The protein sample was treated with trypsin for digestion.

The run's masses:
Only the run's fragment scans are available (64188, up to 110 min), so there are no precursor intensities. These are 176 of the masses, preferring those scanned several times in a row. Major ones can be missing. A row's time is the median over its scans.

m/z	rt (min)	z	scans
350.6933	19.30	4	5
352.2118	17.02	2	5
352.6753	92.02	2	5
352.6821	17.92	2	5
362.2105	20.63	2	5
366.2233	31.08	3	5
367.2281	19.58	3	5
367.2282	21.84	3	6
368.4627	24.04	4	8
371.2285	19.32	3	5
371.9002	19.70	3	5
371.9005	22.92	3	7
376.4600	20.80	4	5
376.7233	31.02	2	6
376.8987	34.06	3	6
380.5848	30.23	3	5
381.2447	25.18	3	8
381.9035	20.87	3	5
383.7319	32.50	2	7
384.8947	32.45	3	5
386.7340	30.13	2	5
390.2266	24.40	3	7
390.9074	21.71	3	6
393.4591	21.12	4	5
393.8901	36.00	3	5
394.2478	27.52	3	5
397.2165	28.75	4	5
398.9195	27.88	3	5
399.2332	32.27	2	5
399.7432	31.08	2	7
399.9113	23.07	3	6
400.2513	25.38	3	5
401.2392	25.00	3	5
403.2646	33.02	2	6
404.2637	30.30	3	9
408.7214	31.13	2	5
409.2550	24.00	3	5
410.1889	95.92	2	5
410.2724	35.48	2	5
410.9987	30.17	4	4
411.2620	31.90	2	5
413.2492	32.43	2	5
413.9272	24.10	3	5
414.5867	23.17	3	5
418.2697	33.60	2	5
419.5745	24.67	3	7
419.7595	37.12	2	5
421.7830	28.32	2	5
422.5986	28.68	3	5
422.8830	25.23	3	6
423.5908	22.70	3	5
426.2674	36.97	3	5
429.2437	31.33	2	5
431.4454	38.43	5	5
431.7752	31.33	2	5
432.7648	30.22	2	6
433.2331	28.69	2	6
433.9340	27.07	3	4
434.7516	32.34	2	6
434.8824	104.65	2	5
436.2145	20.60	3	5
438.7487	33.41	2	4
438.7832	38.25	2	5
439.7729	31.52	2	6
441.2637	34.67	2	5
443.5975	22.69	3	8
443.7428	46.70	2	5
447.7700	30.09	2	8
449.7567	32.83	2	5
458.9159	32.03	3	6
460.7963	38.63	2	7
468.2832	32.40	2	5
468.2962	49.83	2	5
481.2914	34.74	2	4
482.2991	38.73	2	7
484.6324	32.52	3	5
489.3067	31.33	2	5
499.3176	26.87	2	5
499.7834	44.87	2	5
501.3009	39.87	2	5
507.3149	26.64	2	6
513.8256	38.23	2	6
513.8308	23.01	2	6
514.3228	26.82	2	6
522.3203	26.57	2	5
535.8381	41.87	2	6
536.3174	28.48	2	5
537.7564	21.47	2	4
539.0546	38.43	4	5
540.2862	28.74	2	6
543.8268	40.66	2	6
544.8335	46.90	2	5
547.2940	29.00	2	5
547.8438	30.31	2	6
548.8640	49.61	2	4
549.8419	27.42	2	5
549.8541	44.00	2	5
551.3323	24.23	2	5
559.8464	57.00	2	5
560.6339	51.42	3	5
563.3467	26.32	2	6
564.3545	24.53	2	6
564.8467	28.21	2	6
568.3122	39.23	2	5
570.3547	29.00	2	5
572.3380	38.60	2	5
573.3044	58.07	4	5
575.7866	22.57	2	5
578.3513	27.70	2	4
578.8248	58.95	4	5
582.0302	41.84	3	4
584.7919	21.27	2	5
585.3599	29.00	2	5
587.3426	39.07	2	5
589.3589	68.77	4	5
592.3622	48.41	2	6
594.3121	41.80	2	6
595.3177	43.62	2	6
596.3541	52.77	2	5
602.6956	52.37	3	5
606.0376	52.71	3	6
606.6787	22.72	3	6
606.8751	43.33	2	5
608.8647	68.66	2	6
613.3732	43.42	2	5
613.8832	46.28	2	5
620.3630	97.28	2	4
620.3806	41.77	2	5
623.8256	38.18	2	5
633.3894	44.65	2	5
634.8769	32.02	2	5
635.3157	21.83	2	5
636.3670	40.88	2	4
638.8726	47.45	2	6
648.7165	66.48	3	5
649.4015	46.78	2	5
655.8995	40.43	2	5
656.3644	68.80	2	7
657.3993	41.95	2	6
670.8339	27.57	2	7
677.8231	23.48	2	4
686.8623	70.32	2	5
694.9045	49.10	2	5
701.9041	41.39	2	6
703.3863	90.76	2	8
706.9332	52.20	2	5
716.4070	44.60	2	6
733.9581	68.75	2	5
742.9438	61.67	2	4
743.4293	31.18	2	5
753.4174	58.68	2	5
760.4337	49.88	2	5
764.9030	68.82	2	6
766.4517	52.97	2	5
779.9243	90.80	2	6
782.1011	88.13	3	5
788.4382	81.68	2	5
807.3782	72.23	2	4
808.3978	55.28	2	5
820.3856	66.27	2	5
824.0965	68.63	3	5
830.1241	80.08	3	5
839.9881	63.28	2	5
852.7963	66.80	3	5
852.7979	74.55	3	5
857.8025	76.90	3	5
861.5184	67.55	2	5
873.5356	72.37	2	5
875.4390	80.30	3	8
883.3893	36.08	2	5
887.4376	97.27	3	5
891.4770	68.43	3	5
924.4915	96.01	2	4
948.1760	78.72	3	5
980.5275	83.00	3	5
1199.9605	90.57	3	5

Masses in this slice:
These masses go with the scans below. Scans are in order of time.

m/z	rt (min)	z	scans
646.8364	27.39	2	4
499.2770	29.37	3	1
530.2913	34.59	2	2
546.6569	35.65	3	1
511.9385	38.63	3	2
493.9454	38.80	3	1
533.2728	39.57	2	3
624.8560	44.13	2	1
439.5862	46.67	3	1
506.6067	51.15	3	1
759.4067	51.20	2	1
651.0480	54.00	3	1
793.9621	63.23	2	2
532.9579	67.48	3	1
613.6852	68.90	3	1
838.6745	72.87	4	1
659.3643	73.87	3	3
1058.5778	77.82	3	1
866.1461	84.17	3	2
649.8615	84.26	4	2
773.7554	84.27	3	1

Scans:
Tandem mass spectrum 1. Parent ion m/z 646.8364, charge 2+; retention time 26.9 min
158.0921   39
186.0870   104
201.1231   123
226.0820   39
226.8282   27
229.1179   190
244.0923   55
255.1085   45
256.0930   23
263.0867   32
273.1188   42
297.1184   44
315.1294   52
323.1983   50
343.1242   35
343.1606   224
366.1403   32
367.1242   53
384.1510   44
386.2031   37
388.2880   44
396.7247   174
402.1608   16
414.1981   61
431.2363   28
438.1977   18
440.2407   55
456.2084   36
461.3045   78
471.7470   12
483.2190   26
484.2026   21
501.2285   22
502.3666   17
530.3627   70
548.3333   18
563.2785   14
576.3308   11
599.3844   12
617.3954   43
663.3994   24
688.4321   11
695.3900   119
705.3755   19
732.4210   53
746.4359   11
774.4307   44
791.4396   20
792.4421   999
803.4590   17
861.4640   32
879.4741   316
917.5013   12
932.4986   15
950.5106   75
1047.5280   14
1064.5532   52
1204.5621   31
Candidate peptides:
- VENASPK[TMTpro]DE [firm]
Labelled peaks:
m/z 158.09: NA-CO internal
m/z 186.09: NA internal
m/z 201.12: a2
m/z 226.08: EN-H2O internal
m/z 229.12: b2
m/z 244.09: EN internal
m/z 255.11: NAS-H2O internal
m/z 263.09: y2
m/z 273.12: NAS internal
m/z 297.12: ENA-H2O internal
m/z 315.13: ENA internal
m/z 343.16: b3
m/z 386.20: a4
m/z 396.72: y4^2
m/z 402.16: ENAS internal
m/z 414.20: b4
m/z 431.24: y5-H2O^2
m/z 440.24: y5^2
m/z 483.22: b5-H2O
m/z 484.20: b5-NH3
m/z 501.23: b5
m/z 502.37: PK[TMTpro]-CO internal
m/z 530.36: PK[TMTpro] internal
m/z 548.33: K[TMTpro]D internal
m/z 599.38: SPK[TMTpro]-H2O internal
m/z 617.40: SPK[TMTpro] internal
m/z 688.43: ASPK[TMTpro] internal
m/z 695.39: y3
m/z 732.42: SPK[TMTpro]D internal
m/z 774.43: y4-H2O
m/z 792.44: y4
m/z 861.46: y5-H2O
m/z 879.47: y5
m/z 932.50: y6-H2O
m/z 950.51: y6
m/z 1047.53: y7-NH3
m/z 1064.55: y7

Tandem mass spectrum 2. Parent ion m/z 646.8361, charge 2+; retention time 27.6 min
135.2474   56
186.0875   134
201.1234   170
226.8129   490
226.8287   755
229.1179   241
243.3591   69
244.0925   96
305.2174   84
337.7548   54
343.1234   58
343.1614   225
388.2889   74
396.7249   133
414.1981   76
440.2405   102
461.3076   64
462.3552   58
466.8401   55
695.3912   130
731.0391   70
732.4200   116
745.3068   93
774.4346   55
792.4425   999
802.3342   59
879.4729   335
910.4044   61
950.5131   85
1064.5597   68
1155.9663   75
Same precursor as scan 1. Recurring here: that scan's b4, y3, y4, y4^2, y5, y5^2, y6 and y7.
Candidate peptides:
- VENASPK[TMTpro]DE [firm]
Labelled peaks:
m/z 186.09: NA internal
m/z 201.12: a2
m/z 229.12: b2
m/z 244.09: EN internal
m/z 343.16: b3
m/z 396.72: y4^2
m/z 414.20: b4
m/z 440.24: y5^2
m/z 695.39: y3
m/z 732.42: SPK[TMTpro]D internal
m/z 774.43: y4-H2O
m/z 792.44: y4
m/z 879.47: y5
m/z 950.51: y6
m/z 1064.56: y7

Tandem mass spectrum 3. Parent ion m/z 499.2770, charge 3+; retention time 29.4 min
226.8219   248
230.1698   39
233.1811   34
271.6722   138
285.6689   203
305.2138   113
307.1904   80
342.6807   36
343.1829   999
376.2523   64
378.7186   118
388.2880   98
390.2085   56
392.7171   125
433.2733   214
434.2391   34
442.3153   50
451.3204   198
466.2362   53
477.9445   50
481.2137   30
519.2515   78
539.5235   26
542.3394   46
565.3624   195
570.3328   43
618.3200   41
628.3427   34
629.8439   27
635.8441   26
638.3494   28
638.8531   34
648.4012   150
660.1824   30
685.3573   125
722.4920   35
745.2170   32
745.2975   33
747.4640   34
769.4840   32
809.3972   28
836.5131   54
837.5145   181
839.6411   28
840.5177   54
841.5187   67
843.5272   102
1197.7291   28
Candidate peptides:
- [TMTpro]-AGHDVM[Oxidation]NK[TMTpro] [firm]
Labelled peaks:
m/z 285.67: b3^2
m/z 305.21: intact tag
m/z 343.18: b4^2
m/z 376.25: b1
m/z 392.72: b5^2
m/z 433.27: b2
m/z 451.32: y1
m/z 466.24: b6^2
m/z 477.94: p-CH4SO^3
m/z 542.34: a3
m/z 565.36: y2
m/z 570.33: b3
m/z 648.40: y3-CH4SO
m/z 685.36: b4
m/z 747.46: y4-CH4SO

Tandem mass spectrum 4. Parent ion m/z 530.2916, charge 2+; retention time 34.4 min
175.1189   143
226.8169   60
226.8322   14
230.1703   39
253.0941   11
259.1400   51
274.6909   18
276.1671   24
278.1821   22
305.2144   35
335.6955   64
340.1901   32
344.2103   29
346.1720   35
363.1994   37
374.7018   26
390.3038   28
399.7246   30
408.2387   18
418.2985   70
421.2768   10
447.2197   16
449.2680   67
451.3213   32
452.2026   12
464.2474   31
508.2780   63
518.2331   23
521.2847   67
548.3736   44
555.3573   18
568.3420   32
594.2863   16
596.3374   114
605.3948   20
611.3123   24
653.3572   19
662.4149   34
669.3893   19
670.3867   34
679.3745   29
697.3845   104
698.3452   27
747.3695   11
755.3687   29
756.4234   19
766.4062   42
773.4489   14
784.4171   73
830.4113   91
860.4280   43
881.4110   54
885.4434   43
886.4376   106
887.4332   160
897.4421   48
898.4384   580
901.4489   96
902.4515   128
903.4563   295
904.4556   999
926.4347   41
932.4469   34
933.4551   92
Candidate peptides:
- [TMTpro]-GSFTSTR [firm]
Labelled peaks:
m/z 175.12: y1
m/z 259.14: y2-NH3
m/z 276.17: y2
m/z 305.21: intact tag
m/z 346.17: y3-NH3
m/z 363.20: y3
m/z 421.28: a2
m/z 447.22: y4-NH3
m/z 449.27: b2
m/z 464.25: y4
m/z 521.28: p-H2O^2
m/z 568.34: a3
m/z 594.29: y5-NH3
m/z 596.34: b3
m/z 611.31: y5
m/z 669.39: a4
m/z 679.37: b4-H2O
m/z 697.38: b4
m/z 698.35: y6
m/z 756.42: a5
m/z 766.41: b5-H2O
m/z 784.42: b5

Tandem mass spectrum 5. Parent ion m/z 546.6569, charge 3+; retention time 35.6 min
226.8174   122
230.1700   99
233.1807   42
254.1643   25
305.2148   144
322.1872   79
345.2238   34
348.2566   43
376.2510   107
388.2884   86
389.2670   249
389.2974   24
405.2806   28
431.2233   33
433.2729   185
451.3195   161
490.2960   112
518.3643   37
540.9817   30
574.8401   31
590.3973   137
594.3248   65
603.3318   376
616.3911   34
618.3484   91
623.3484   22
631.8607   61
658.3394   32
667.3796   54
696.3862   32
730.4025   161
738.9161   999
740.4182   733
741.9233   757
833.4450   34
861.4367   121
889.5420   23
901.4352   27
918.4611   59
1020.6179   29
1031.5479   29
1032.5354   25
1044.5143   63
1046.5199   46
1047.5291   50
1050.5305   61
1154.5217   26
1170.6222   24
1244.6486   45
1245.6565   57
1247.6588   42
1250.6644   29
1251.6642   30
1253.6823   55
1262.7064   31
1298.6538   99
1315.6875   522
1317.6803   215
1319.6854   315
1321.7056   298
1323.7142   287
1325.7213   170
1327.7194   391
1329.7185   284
Candidate peptides:
- [TMTpro]-ANQNEGLRK[TMTpro] [firm]
Labelled peaks:
m/z 305.21: intact tag
m/z 348.26: a1
m/z 376.25: b1
m/z 389.27: y4^2
m/z 451.32: y1
m/z 490.30: b2
m/z 540.98: p-NH3^3
m/z 574.84: y7^2
m/z 590.40: y2-NH3
m/z 594.32: b8^2
m/z 618.35: b3
m/z 623.35: y8-NH3^2
m/z 631.86: y8^2
m/z 833.45: a5
m/z 861.44: b5
m/z 889.54: y5-NH3
m/z 901.44: b6-NH3
m/z 918.46: b6
m/z 1020.62: y6
m/z 1031.55: b7
m/z 1170.62: b8-NH3
m/z 1262.71: y8

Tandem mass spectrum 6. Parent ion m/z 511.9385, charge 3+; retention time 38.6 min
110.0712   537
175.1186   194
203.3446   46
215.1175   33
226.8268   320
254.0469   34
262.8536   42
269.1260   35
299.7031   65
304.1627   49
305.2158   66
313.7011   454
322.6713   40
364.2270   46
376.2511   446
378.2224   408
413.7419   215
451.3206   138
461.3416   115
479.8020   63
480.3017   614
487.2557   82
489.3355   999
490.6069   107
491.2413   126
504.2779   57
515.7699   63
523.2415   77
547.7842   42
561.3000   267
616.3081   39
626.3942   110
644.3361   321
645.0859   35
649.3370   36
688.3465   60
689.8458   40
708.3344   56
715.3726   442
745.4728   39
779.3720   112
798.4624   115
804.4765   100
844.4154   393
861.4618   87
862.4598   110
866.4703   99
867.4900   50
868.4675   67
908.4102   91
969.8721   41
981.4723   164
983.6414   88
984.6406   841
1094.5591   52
Candidate peptides:
- [TMTpro]-AIHEAM[Oxidation]GSLER [firm]
Labelled peaks:
m/z 110.07: immonium H
m/z 175.12: y1
m/z 304.16: y2
m/z 305.22: intact tag
m/z 313.70: b3^2
m/z 376.25: b1
m/z 378.22: b4^2
m/z 413.74: b5^2
m/z 461.34: a2
m/z 487.26: b6^2
m/z 489.34: b2
m/z 490.61: p-CH4SO^3
m/z 491.24: y9-CH4SO^2
m/z 504.28: y4
m/z 515.77: b7^2
m/z 523.24: y9^2
m/z 561.30: y5
m/z 626.39: b3
m/z 644.34: y6-CH4SO
m/z 708.33: y6
m/z 715.37: y7-CH4SO
m/z 779.37: y7
m/z 844.42: y8-CH4SO
m/z 908.41: y8
m/z 981.47: y9-CH4SO
m/z 1094.56: y10-CH4SO

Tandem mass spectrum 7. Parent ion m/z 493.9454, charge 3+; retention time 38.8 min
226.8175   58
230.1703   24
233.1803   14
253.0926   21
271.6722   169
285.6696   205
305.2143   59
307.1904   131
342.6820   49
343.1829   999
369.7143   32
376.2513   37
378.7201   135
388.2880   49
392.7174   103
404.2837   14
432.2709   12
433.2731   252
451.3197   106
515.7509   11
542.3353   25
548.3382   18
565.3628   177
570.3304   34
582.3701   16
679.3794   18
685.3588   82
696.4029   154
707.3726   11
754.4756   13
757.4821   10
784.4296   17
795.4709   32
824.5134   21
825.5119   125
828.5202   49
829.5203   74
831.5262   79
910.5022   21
Relative to scan 3, the neutral mass is about 15.99 Da lighter. The peaks in common include scan 3's b2, b3, b3^2, b4, b4^2, b5^2, y1 and y2.
Candidate peptides:
- [TMTpro]-AGHDVMNK[TMTpro] [firm]
Labelled peaks:
m/z 253.09: HD internal
m/z 285.67: b3^2
m/z 305.21: intact tag
m/z 343.18: b4^2
m/z 376.25: b1
m/z 392.72: b5^2
m/z 433.27: b2
m/z 451.32: y1
m/z 542.34: a3
m/z 548.34: y2-NH3
m/z 565.36: y2
m/z 570.33: b3
m/z 679.38: y3-NH3
m/z 685.36: b4
m/z 696.40: y3
m/z 784.43: b5
m/z 795.47: y4
m/z 910.50: y5

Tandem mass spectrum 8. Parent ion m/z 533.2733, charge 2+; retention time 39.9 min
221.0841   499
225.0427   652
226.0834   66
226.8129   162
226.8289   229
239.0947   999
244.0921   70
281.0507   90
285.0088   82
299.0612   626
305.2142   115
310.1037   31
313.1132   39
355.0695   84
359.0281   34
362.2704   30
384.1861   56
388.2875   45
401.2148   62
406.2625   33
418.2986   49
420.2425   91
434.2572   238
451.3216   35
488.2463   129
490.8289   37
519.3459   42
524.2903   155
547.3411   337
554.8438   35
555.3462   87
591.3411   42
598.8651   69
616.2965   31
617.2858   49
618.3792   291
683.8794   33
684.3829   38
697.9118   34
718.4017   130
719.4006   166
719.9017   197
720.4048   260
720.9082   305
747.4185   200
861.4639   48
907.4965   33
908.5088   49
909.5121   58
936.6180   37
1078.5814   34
Candidate peptides:
- [TMTpro]-ELAENEG [tentative]
Labelled peaks:
m/z 305.21: intact tag
m/z 406.26: a1
m/z 434.26: b1
m/z 519.35: a2
m/z 547.34: b2
m/z 618.38: b3
m/z 747.42: b4
m/z 861.46: b5

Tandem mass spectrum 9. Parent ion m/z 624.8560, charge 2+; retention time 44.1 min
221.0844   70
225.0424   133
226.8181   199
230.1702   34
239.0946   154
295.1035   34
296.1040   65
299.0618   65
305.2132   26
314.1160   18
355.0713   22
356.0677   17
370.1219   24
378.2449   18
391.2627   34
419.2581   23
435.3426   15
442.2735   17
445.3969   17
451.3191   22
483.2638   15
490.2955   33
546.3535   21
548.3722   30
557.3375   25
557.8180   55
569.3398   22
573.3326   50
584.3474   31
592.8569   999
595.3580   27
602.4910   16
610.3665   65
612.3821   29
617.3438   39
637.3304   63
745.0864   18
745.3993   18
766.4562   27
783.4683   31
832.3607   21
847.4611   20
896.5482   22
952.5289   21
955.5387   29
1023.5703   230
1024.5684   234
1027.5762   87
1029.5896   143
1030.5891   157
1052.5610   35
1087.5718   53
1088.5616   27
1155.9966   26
Candidate peptides:
- [TMTpro]-NAM[Oxidation]PLLNR [good]
Labelled peaks:
m/z 305.21: intact tag
m/z 391.26: a1
m/z 419.26: b1
m/z 490.30: b2
m/z 573.33: b3-CH4SO
m/z 592.86: p-CH4SO^2
m/z 595.36: y5-NH3
m/z 612.38: y5
m/z 637.33: b3
m/z 766.46: y7-CH4SO
m/z 783.47: b5-CH4SO
m/z 847.46: b5
m/z 896.55: b6-CH4SO

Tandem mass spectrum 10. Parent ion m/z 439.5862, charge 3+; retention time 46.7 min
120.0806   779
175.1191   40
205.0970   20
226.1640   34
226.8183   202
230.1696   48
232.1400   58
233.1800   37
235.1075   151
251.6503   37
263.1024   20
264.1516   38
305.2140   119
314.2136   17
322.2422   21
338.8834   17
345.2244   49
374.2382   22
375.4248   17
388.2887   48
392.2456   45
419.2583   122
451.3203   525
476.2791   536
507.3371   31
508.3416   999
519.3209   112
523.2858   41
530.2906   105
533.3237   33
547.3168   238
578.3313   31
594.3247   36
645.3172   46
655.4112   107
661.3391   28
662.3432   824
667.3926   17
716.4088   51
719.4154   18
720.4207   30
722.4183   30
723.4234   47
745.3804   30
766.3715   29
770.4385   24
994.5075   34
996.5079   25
Candidate peptides:
- [TMTpro]-NGADFGK[TMTpro] [firm]
Labelled peaks:
m/z 120.08: immonium F
m/z 205.10: FG internal
m/z 226.16: y1^2
m/z 235.11: DF-CO internal
m/z 263.10: DF internal
m/z 305.21: intact tag
m/z 419.26: b1
m/z 451.32: y1
m/z 476.28: b2
m/z 508.34: y2
m/z 519.32: a3
m/z 530.29: b3-NH3
m/z 547.32: b3
m/z 645.32: b4-NH3
m/z 655.41: y3
m/z 662.34: b4
m/z 770.44: y4

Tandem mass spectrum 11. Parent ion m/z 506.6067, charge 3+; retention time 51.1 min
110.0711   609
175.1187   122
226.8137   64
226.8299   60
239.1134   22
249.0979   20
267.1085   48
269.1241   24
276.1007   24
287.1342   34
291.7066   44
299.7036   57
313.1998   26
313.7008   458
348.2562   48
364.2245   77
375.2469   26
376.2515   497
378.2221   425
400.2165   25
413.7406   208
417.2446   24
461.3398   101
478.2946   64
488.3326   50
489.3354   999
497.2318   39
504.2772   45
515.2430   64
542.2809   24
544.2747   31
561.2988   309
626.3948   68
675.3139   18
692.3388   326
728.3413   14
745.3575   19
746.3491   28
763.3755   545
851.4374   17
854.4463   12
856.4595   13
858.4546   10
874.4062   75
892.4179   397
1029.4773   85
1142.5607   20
Compared with scan 6, the neutral mass is about 16.00 Da lighter. Recurring here: scan 6's b2, b3, b3^2, b4^2, b5^2, y1, y4 and y5. Shifted by that mass, divided by the ion's charge: scan 6's y6 to 692.34, y7 to 763.38, y8 to 892.42, y9^2 to 515.24.
Candidate peptides:
- [TMTpro]-AIHEAMGSLER [firm]
Labelled peaks:
m/z 110.07: immonium H
m/z 175.12: y1
m/z 239.11: HE-CO internal
m/z 249.10: HE-H2O internal
m/z 267.11: HE internal
m/z 276.10: MGS internal
m/z 287.13: y2-NH3
m/z 313.70: b3^2
m/z 348.26: a1
m/z 376.25: b1
m/z 378.22: b4^2
m/z 400.22: y3-NH3
m/z 413.74: b5^2
m/z 417.24: y3
m/z 461.34: a2
m/z 489.34: b2
m/z 504.28: y4
m/z 515.24: y9^2
m/z 542.28: b8-H2O^2
m/z 544.27: y5-NH3
m/z 561.30: y5
m/z 626.39: b3
m/z 675.31: y6-NH3
m/z 692.34: y6
m/z 746.35: y7-NH3
m/z 763.38: y7
m/z 874.41: y8-H2O
m/z 892.42: y8
m/z 1029.48: y9
m/z 1142.56: y10

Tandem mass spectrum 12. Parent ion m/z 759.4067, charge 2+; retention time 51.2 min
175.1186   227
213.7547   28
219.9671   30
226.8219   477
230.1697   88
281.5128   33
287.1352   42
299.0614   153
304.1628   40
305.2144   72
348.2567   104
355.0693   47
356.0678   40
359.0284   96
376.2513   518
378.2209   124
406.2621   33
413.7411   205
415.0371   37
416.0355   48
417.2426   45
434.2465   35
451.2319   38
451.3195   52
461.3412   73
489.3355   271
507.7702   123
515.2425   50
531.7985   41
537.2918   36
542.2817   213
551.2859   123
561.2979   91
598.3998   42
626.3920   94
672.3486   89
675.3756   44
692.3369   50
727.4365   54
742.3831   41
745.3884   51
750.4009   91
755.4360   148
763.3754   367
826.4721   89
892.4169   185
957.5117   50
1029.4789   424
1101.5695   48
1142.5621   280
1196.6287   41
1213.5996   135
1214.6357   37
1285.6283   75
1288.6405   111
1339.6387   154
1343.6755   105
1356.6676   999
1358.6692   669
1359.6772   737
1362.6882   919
The same neutral mass as scan 11, at another charge and at about the same time. Shared peaks include scan 11's y3, y5, y6, y7, y8, y9, y9^2 and y10.
Candidate peptides:
- [TMTpro]-AIHEAMGSLER [firm]
Labelled peaks:
m/z 175.12: y1
m/z 287.14: y2-NH3
m/z 304.16: y2
m/z 305.21: intact tag
m/z 348.26: a1
m/z 376.25: b1
m/z 413.74: b5^2
m/z 417.24: y3
m/z 451.23: IHEA internal
m/z 461.34: a2
m/z 489.34: b2
m/z 507.77: b7^2
m/z 515.24: y9^2
m/z 542.28: b8-H2O^2
m/z 551.29: b8^2
m/z 561.30: y5
m/z 598.40: a3
m/z 626.39: b3
m/z 672.35: b10^2
m/z 692.34: y6
m/z 727.44: a4
m/z 750.40: p-H2O^2
m/z 755.44: b4
m/z 763.38: y7
m/z 826.47: b5
m/z 892.42: y8
m/z 957.51: b6
m/z 1029.48: y9
m/z 1101.57: b8
m/z 1142.56: y10
m/z 1196.63: b9-H2O
m/z 1214.64: b9

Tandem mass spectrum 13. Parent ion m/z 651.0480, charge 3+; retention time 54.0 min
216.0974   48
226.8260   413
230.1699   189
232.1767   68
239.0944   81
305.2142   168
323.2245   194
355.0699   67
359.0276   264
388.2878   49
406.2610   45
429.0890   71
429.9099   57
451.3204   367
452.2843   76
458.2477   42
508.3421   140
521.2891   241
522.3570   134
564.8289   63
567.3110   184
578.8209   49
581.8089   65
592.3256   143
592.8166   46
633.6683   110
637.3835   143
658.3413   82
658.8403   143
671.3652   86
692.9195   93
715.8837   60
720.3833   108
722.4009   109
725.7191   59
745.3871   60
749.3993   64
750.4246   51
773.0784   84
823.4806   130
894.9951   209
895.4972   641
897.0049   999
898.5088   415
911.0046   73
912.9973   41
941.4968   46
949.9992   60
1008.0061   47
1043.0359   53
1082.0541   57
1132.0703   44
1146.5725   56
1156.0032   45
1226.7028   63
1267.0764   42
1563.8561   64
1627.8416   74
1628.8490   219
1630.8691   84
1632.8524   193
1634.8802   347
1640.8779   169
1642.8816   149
Candidate peptides:
- [TMTpro]-FDEK[TMTpro]SVEGK[TMTpro] [firm]
Labelled peaks:
m/z 305.21: intact tag
m/z 451.32: y1
m/z 452.28: b1
m/z 508.34: y2
m/z 564.83: b4^2
m/z 567.31: b2
m/z 637.38: y3
m/z 692.92: y7^2
m/z 722.40: b7^2
m/z 750.42: y8^2
m/z 823.48: y5

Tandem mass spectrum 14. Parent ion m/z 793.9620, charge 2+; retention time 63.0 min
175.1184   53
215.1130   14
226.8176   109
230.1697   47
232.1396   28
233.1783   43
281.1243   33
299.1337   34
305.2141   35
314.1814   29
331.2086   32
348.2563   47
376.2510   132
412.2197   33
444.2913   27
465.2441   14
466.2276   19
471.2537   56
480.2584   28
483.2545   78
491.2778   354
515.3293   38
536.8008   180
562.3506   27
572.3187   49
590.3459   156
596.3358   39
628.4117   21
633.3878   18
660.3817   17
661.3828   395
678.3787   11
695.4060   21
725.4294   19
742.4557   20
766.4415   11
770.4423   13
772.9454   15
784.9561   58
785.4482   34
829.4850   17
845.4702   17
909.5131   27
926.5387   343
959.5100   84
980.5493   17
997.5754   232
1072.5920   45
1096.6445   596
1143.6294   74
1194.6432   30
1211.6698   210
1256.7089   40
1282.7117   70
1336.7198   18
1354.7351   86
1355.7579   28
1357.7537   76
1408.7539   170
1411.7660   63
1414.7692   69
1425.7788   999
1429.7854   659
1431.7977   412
Candidate peptides:
- [TMTpro]-ADVAPSNLAIVGR [firm]
Labelled peaks:
m/z 175.12: y1
m/z 215.11: y2-NH3
m/z 232.14: y2
m/z 281.12: PSN-H2O internal
m/z 299.13: PSN internal
m/z 305.21: intact tag
m/z 314.18: y3-NH3
m/z 331.21: y3
m/z 348.26: a1
m/z 376.25: b1
m/z 412.22: PSNL internal
m/z 444.29: y4
m/z 483.25: PSNLA internal
m/z 491.28: b2
m/z 515.33: y5
m/z 562.35: a3
m/z 590.35: b3
m/z 596.34: PSNLAI internal
m/z 628.41: y6
m/z 633.39: a4
m/z 661.38: b4
m/z 725.43: y7-NH3
m/z 742.46: y7
m/z 784.96: p-H2O^2
m/z 785.45: p-NH3^2
m/z 829.49: y8
m/z 845.47: b6
m/z 909.51: y9-NH3
m/z 926.54: y9
m/z 959.51: b7
m/z 980.55: y10-NH3
m/z 997.58: y10
m/z 1072.59: b8
m/z 1096.64: y11
m/z 1143.63: b9
m/z 1194.64: y12-NH3
m/z 1211.67: y12
m/z 1256.71: b10

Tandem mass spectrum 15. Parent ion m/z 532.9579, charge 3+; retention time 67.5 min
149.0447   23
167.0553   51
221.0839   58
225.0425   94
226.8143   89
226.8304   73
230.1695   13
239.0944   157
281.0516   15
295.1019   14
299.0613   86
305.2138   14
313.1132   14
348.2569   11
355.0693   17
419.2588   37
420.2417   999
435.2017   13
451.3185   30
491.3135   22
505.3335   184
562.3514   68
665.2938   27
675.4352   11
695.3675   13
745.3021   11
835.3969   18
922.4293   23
Candidate peptides:
- [TMTpro]-SVAISGLTEMER [good]
Labelled peaks:
m/z 305.21: intact tag
m/z 435.20: y3
m/z 491.31: b2
m/z 562.35: b3
m/z 665.29: y5
m/z 675.44: b4
m/z 835.40: y7
m/z 922.43: y8

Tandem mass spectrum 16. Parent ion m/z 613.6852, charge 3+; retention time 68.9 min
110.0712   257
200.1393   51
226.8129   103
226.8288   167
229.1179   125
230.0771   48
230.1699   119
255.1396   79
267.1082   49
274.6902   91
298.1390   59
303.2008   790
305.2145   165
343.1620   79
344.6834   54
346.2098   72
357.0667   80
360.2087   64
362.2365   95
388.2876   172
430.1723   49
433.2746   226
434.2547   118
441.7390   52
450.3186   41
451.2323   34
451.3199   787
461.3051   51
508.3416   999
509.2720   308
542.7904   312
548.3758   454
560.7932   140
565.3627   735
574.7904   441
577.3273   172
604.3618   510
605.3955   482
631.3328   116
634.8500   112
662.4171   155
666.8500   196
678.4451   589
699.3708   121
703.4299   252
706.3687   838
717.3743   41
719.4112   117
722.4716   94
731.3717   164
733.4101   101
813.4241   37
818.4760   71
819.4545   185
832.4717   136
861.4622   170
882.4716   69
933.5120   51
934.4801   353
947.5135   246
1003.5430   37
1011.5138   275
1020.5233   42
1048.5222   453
Candidate peptides:
- [TMTpro]-QSGELDNILNK[TMTpro] [firm]
Labelled peaks:
m/z 305.21: intact tag
m/z 343.16: LDN internal
m/z 433.27: b1
m/z 451.32: y1
m/z 565.36: y2
m/z 577.33: b3
m/z 678.45: y3
m/z 706.37: b4
m/z 819.45: b5
m/z 934.48: b6
m/z 1020.52: a7
m/z 1048.52: b7
Likely co-fragmented peptide: [TMTpro]-EIGVETGGSNVQFAVNPK[TMTpro] (4+, m/z 614.34): y2 548.38, b3 604.36, y3 662.42, b4 703.43, b5 832.47

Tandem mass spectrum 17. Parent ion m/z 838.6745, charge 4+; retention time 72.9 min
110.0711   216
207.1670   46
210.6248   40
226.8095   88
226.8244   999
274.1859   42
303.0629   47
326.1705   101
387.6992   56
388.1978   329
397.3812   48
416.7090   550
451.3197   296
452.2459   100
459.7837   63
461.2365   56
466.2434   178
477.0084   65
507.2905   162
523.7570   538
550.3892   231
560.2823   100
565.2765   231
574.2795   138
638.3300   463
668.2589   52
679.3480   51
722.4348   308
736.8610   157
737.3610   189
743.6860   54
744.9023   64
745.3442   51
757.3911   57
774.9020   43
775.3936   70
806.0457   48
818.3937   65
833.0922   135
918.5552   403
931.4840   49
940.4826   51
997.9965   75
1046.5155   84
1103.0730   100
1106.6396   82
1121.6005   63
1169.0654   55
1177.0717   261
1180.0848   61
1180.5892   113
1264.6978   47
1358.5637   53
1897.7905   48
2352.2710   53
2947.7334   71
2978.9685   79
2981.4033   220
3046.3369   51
Candidate peptides:
- [TMTpro]-MAMHGVDTPIDYLN[Deamidated]SHGTSTPVGDVK[TMTpro] [good]
Labelled peaks:
m/z 110.07: immonium H
m/z 326.17: PID internal
m/z 388.20: b4^2
m/z 416.71: b5^2
m/z 451.32: y1
m/z 459.78: y6^2
m/z 466.24: b6^2
m/z 507.29: b2
m/z 523.76: b7^2
m/z 550.39: y2
m/z 565.28: b8-H2O^2
m/z 574.28: b8^2
m/z 638.33: b3
m/z 679.35: b10^2
m/z 722.43: y4
m/z 736.86: b11^2
m/z 737.36: b11^2 13C
m/z 744.90: y12^2
m/z 775.39: b4
m/z 818.39: b12^2
m/z 918.56: y6
m/z 931.48: b6
m/z 940.48: y15^2
m/z 998.00: y16^2
m/z 1046.52: b7
m/z 1103.07: y18^2
m/z 1106.64: y8
m/z 1264.70: y10

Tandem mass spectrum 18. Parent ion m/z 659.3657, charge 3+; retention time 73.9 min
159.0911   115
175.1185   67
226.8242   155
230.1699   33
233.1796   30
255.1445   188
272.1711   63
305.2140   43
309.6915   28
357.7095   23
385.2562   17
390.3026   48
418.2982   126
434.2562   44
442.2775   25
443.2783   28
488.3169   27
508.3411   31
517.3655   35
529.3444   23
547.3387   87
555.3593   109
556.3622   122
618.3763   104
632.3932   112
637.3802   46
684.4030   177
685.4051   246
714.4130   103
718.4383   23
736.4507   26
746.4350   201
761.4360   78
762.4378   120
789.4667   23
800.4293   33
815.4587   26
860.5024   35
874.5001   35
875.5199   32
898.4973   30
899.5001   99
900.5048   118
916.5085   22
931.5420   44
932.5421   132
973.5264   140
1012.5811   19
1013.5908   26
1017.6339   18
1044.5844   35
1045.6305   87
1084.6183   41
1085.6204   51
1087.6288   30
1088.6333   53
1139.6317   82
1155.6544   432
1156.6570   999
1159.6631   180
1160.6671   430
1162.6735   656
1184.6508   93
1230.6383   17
Candidate peptides:
- [TMTpro]-EIAQWAGTTPETVIR [firm]
Labelled peaks:
m/z 159.09: immonium W
m/z 175.12: y1
m/z 305.21: intact tag
m/z 357.71: y6^2
m/z 434.26: b1
m/z 488.32: y4
m/z 547.34: b2
m/z 618.38: b3
m/z 714.41: y6
m/z 718.44: a4
m/z 746.44: b4
m/z 815.46: y7
m/z 898.50: y8-H2O
m/z 916.51: y8
m/z 973.53: y9
m/z 1230.64: y11
Likely co-fragmented peptide: [TMTpro]-IVDEIGLPR (2+, m/z 658.40): y2 272.17, y3 385.26, y4 442.28, b2 517.37, y5 555.36, b3 632.39, y6 684.40, b4 761.44, b6 931.54

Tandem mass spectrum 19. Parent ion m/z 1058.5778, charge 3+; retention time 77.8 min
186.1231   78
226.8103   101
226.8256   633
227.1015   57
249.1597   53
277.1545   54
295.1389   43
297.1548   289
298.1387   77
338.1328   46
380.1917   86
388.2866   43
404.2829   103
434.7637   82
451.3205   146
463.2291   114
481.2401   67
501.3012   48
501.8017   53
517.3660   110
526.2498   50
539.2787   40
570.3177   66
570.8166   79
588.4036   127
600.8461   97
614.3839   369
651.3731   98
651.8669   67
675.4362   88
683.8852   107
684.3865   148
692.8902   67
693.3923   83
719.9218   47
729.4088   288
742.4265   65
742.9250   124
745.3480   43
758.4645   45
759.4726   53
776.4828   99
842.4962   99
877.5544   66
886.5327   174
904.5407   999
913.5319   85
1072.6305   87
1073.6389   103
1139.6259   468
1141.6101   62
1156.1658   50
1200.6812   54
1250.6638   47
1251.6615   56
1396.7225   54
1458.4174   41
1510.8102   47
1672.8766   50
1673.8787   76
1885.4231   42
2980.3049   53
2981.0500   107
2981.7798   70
Candidate peptides:
- [TMTpro]-VIASTQPAQTTVYLEQPEAIDYK[TMTpro] [firm]
Labelled peaks:
m/z 227.10: PE internal
m/z 249.16: YL-CO internal
m/z 277.15: YL internal
m/z 297.15: QPA internal
m/z 298.14: PEA internal
m/z 404.28: b1
m/z 451.32: y1
m/z 517.37: b2
m/z 526.25: PEAID internal
m/z 570.32: y7^2
m/z 570.82: y7^2 13C
m/z 588.40: b3
m/z 614.38: y2
m/z 675.44: b4
m/z 729.41: y3
m/z 776.48: b5
m/z 842.50: y4
m/z 886.53: b6-H2O
m/z 904.54: b6
m/z 913.53: y5
m/z 1072.63: b8
m/z 1073.64: b8 13C
m/z 1139.63: y7
m/z 1200.68: b9
m/z 1250.66: y8-NH3
m/z 1251.66: y8-NH3 13C
m/z 1396.72: y9
m/z 1672.88: y11
m/z 1673.88: y11 13C

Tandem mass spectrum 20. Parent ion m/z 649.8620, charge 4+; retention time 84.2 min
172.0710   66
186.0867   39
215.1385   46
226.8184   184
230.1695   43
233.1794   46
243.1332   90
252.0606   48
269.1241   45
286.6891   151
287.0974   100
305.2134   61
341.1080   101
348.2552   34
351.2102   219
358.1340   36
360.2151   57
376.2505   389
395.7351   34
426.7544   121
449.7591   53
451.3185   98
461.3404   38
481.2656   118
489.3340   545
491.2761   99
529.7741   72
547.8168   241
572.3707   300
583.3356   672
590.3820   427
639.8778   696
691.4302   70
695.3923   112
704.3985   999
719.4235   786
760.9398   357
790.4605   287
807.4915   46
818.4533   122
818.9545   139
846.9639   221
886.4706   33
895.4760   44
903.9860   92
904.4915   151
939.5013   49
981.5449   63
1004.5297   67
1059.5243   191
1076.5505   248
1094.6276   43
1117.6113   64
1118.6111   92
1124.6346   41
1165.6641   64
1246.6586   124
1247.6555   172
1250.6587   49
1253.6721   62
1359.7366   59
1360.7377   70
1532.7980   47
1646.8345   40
Candidate peptides:
- [TMTpro]-ALTEANGDIELAIENMRK[TMTpro] [firm]
Labelled peaks:
m/z 172.07: NG internal
m/z 186.09: AN internal
m/z 215.14: LT internal
m/z 243.13: IE internal
m/z 287.10: NGD internal
m/z 305.21: intact tag
m/z 348.26: a1
m/z 358.13: ANGD internal
m/z 376.25: b1
m/z 426.75: y4^2
m/z 451.32: y1
m/z 461.34: a2
m/z 489.33: b2
m/z 491.28: y5^2
m/z 547.82: y6^2
m/z 572.37: b3-H2O
m/z 583.34: y7^2
m/z 590.38: b3
m/z 639.88: y8^2
m/z 691.43: a4
m/z 695.39: y9-H2O^2
m/z 704.40: y9^2
m/z 719.42: b4
m/z 760.94: y10^2
m/z 790.46: b5
m/z 818.45: y11^2
m/z 818.95: y11^2 13C
m/z 846.96: y12^2
m/z 895.48: y13-NH3^2
m/z 903.99: y13^2
m/z 904.49: y13^2 13C
m/z 939.50: y14^2
m/z 981.54: y5
m/z 1059.52: b8-NH3
m/z 1076.55: b8
m/z 1094.63: y6
m/z 1165.66: y7

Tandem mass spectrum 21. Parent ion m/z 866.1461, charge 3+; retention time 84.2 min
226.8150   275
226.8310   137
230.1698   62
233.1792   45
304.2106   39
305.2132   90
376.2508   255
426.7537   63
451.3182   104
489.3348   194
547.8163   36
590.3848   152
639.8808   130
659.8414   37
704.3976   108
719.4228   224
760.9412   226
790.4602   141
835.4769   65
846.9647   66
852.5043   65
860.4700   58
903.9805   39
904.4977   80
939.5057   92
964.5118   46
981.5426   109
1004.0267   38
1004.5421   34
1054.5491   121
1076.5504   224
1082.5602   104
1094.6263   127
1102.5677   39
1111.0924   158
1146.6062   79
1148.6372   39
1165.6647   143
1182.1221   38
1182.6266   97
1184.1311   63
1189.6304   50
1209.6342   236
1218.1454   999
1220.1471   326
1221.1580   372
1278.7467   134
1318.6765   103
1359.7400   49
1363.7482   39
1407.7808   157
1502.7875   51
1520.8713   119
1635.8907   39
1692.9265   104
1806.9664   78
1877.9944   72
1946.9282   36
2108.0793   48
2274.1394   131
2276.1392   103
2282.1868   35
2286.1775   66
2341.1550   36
The same neutral mass as scan 20, in a different charge state and at about the same time. Shared peaks include scan 20's y6^2, y7, y8^2, y9^2, y10^2, y12^2, y13^2 and y14^2.
Candidate peptides:
- [TMTpro]-ALTEANGDIELAIENMRK[TMTpro] [firm]
Labelled peaks:
m/z 304.21: y2^2
m/z 305.21: intact tag
m/z 376.25: b1
m/z 426.75: y4^2
m/z 451.32: y1
m/z 489.33: b2
m/z 547.82: y6^2
m/z 590.38: b3
m/z 639.88: y8^2
m/z 704.40: y9^2
m/z 719.42: b4
m/z 760.94: y10^2
m/z 790.46: b5
m/z 835.48: y4-NH3
m/z 846.96: y12^2
m/z 852.50: y4
m/z 860.47: p-NH3^3
m/z 903.98: y13^2
m/z 904.50: b6
m/z 939.51: y14^2
m/z 964.51: y5-NH3
m/z 981.54: y5
m/z 1004.03: y15^2
m/z 1054.55: y16^2
m/z 1076.55: b8
m/z 1094.63: y6
m/z 1102.57: y17-NH3^2
m/z 1111.09: y17^2
m/z 1148.64: y7-NH3
m/z 1165.66: y7
m/z 1189.63: b9
m/z 1278.75: y8
m/z 1318.68: b10
m/z 1407.78: y9
m/z 1502.79: b12
m/z 1520.87: y10
m/z 1635.89: y11
m/z 1692.93: y12
m/z 1806.97: y13
m/z 1877.99: y14
m/z 2108.08: y16

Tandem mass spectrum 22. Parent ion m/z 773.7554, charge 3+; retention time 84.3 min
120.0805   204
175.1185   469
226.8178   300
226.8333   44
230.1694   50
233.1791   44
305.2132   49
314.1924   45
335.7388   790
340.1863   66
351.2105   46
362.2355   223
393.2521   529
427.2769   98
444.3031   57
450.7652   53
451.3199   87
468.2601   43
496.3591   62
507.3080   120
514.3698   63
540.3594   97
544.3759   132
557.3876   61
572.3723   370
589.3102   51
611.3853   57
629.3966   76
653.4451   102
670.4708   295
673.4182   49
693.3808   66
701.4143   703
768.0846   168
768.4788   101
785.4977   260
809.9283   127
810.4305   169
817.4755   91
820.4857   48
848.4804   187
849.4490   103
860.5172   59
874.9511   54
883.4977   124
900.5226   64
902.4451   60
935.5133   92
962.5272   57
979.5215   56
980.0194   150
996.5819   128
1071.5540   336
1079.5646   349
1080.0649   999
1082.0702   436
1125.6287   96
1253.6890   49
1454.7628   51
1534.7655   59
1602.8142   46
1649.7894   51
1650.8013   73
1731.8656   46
Candidate peptides:
- [TMTpro]-GPIEFSNQELDDLIIRR [firm]
Labelled peaks:
m/z 120.08: immonium F
m/z 175.12: y1
m/z 305.21: intact tag
m/z 314.19: y2-NH3
m/z 335.74: y5^2
m/z 340.19: PIE internal
m/z 362.24: b1
m/z 393.25: y6^2
m/z 427.28: y3-NH3
m/z 444.30: y3
m/z 450.77: y7^2
m/z 496.36: LIIR internal
m/z 507.31: y8^2
m/z 540.36: y4-NH3
m/z 544.38: a3
m/z 557.39: y4
m/z 572.37: b3
m/z 653.45: y5-NH3
m/z 670.47: y5
m/z 673.42: a4
m/z 701.41: b4
m/z 768.08: p-NH3^3
m/z 785.50: y6
m/z 809.93: y13^2
m/z 810.43: y13^2 13C
m/z 820.49: a5
m/z 848.48: b5
m/z 883.50: y7-NH3
m/z 900.52: y7
m/z 935.51: b6
m/z 979.52: y16^2
m/z 996.58: y8-NH3
m/z 1125.63: y9-NH3
m/z 1253.69: y10-NH3
m/z 1454.76: y12-NH3
m/z 1534.77: b11
m/z 1649.79: b12
m/z 1650.80: b12 13C

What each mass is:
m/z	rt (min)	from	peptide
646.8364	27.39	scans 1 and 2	VENASPK[TMTpro]DE
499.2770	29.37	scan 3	[TMTpro]-AGHDVM[Oxidation]NK[TMTpro]
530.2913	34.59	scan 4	[TMTpro]-GSFTSTR
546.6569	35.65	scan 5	[TMTpro]-ANQNEGLRK[TMTpro]
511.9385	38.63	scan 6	[TMTpro]-AIHEAM[Oxidation]GSLER
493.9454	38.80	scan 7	[TMTpro]-AGHDVMNK[TMTpro]
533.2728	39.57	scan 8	[TMTpro]-ELAENEG (uncertain)
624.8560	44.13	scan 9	[TMTpro]-NAM[Oxidation]PLLNR
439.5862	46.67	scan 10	[TMTpro]-NGADFGK[TMTpro]
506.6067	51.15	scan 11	[TMTpro]-AIHEAMGSLER
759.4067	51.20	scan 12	[TMTpro]-AIHEAMGSLER
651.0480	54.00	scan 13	[TMTpro]-FDEK[TMTpro]SVEGK[TMTpro]
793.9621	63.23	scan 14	[TMTpro]-ADVAPSNLAIVGR
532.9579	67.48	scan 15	[TMTpro]-SVAISGLTEMER
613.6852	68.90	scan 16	[TMTpro]-QSGELDNILNK[TMTpro]
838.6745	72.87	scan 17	[TMTpro]-MAMHGVDTPIDYLN[Deamidated]SHGTSTPVGDVK[TMTpro]
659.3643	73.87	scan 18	[TMTpro]-EIAQWAGTTPETVIR
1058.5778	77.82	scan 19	[TMTpro]-VIASTQPAQTTVYLEQPEAIDYK[TMTpro]
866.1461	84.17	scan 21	[TMTpro]-ALTEANGDIELAIENMRK[TMTpro]
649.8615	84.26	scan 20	[TMTpro]-ALTEANGDIELAIENMRK[TMTpro]
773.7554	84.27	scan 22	[TMTpro]-GPIEFSNQELDDLIIRR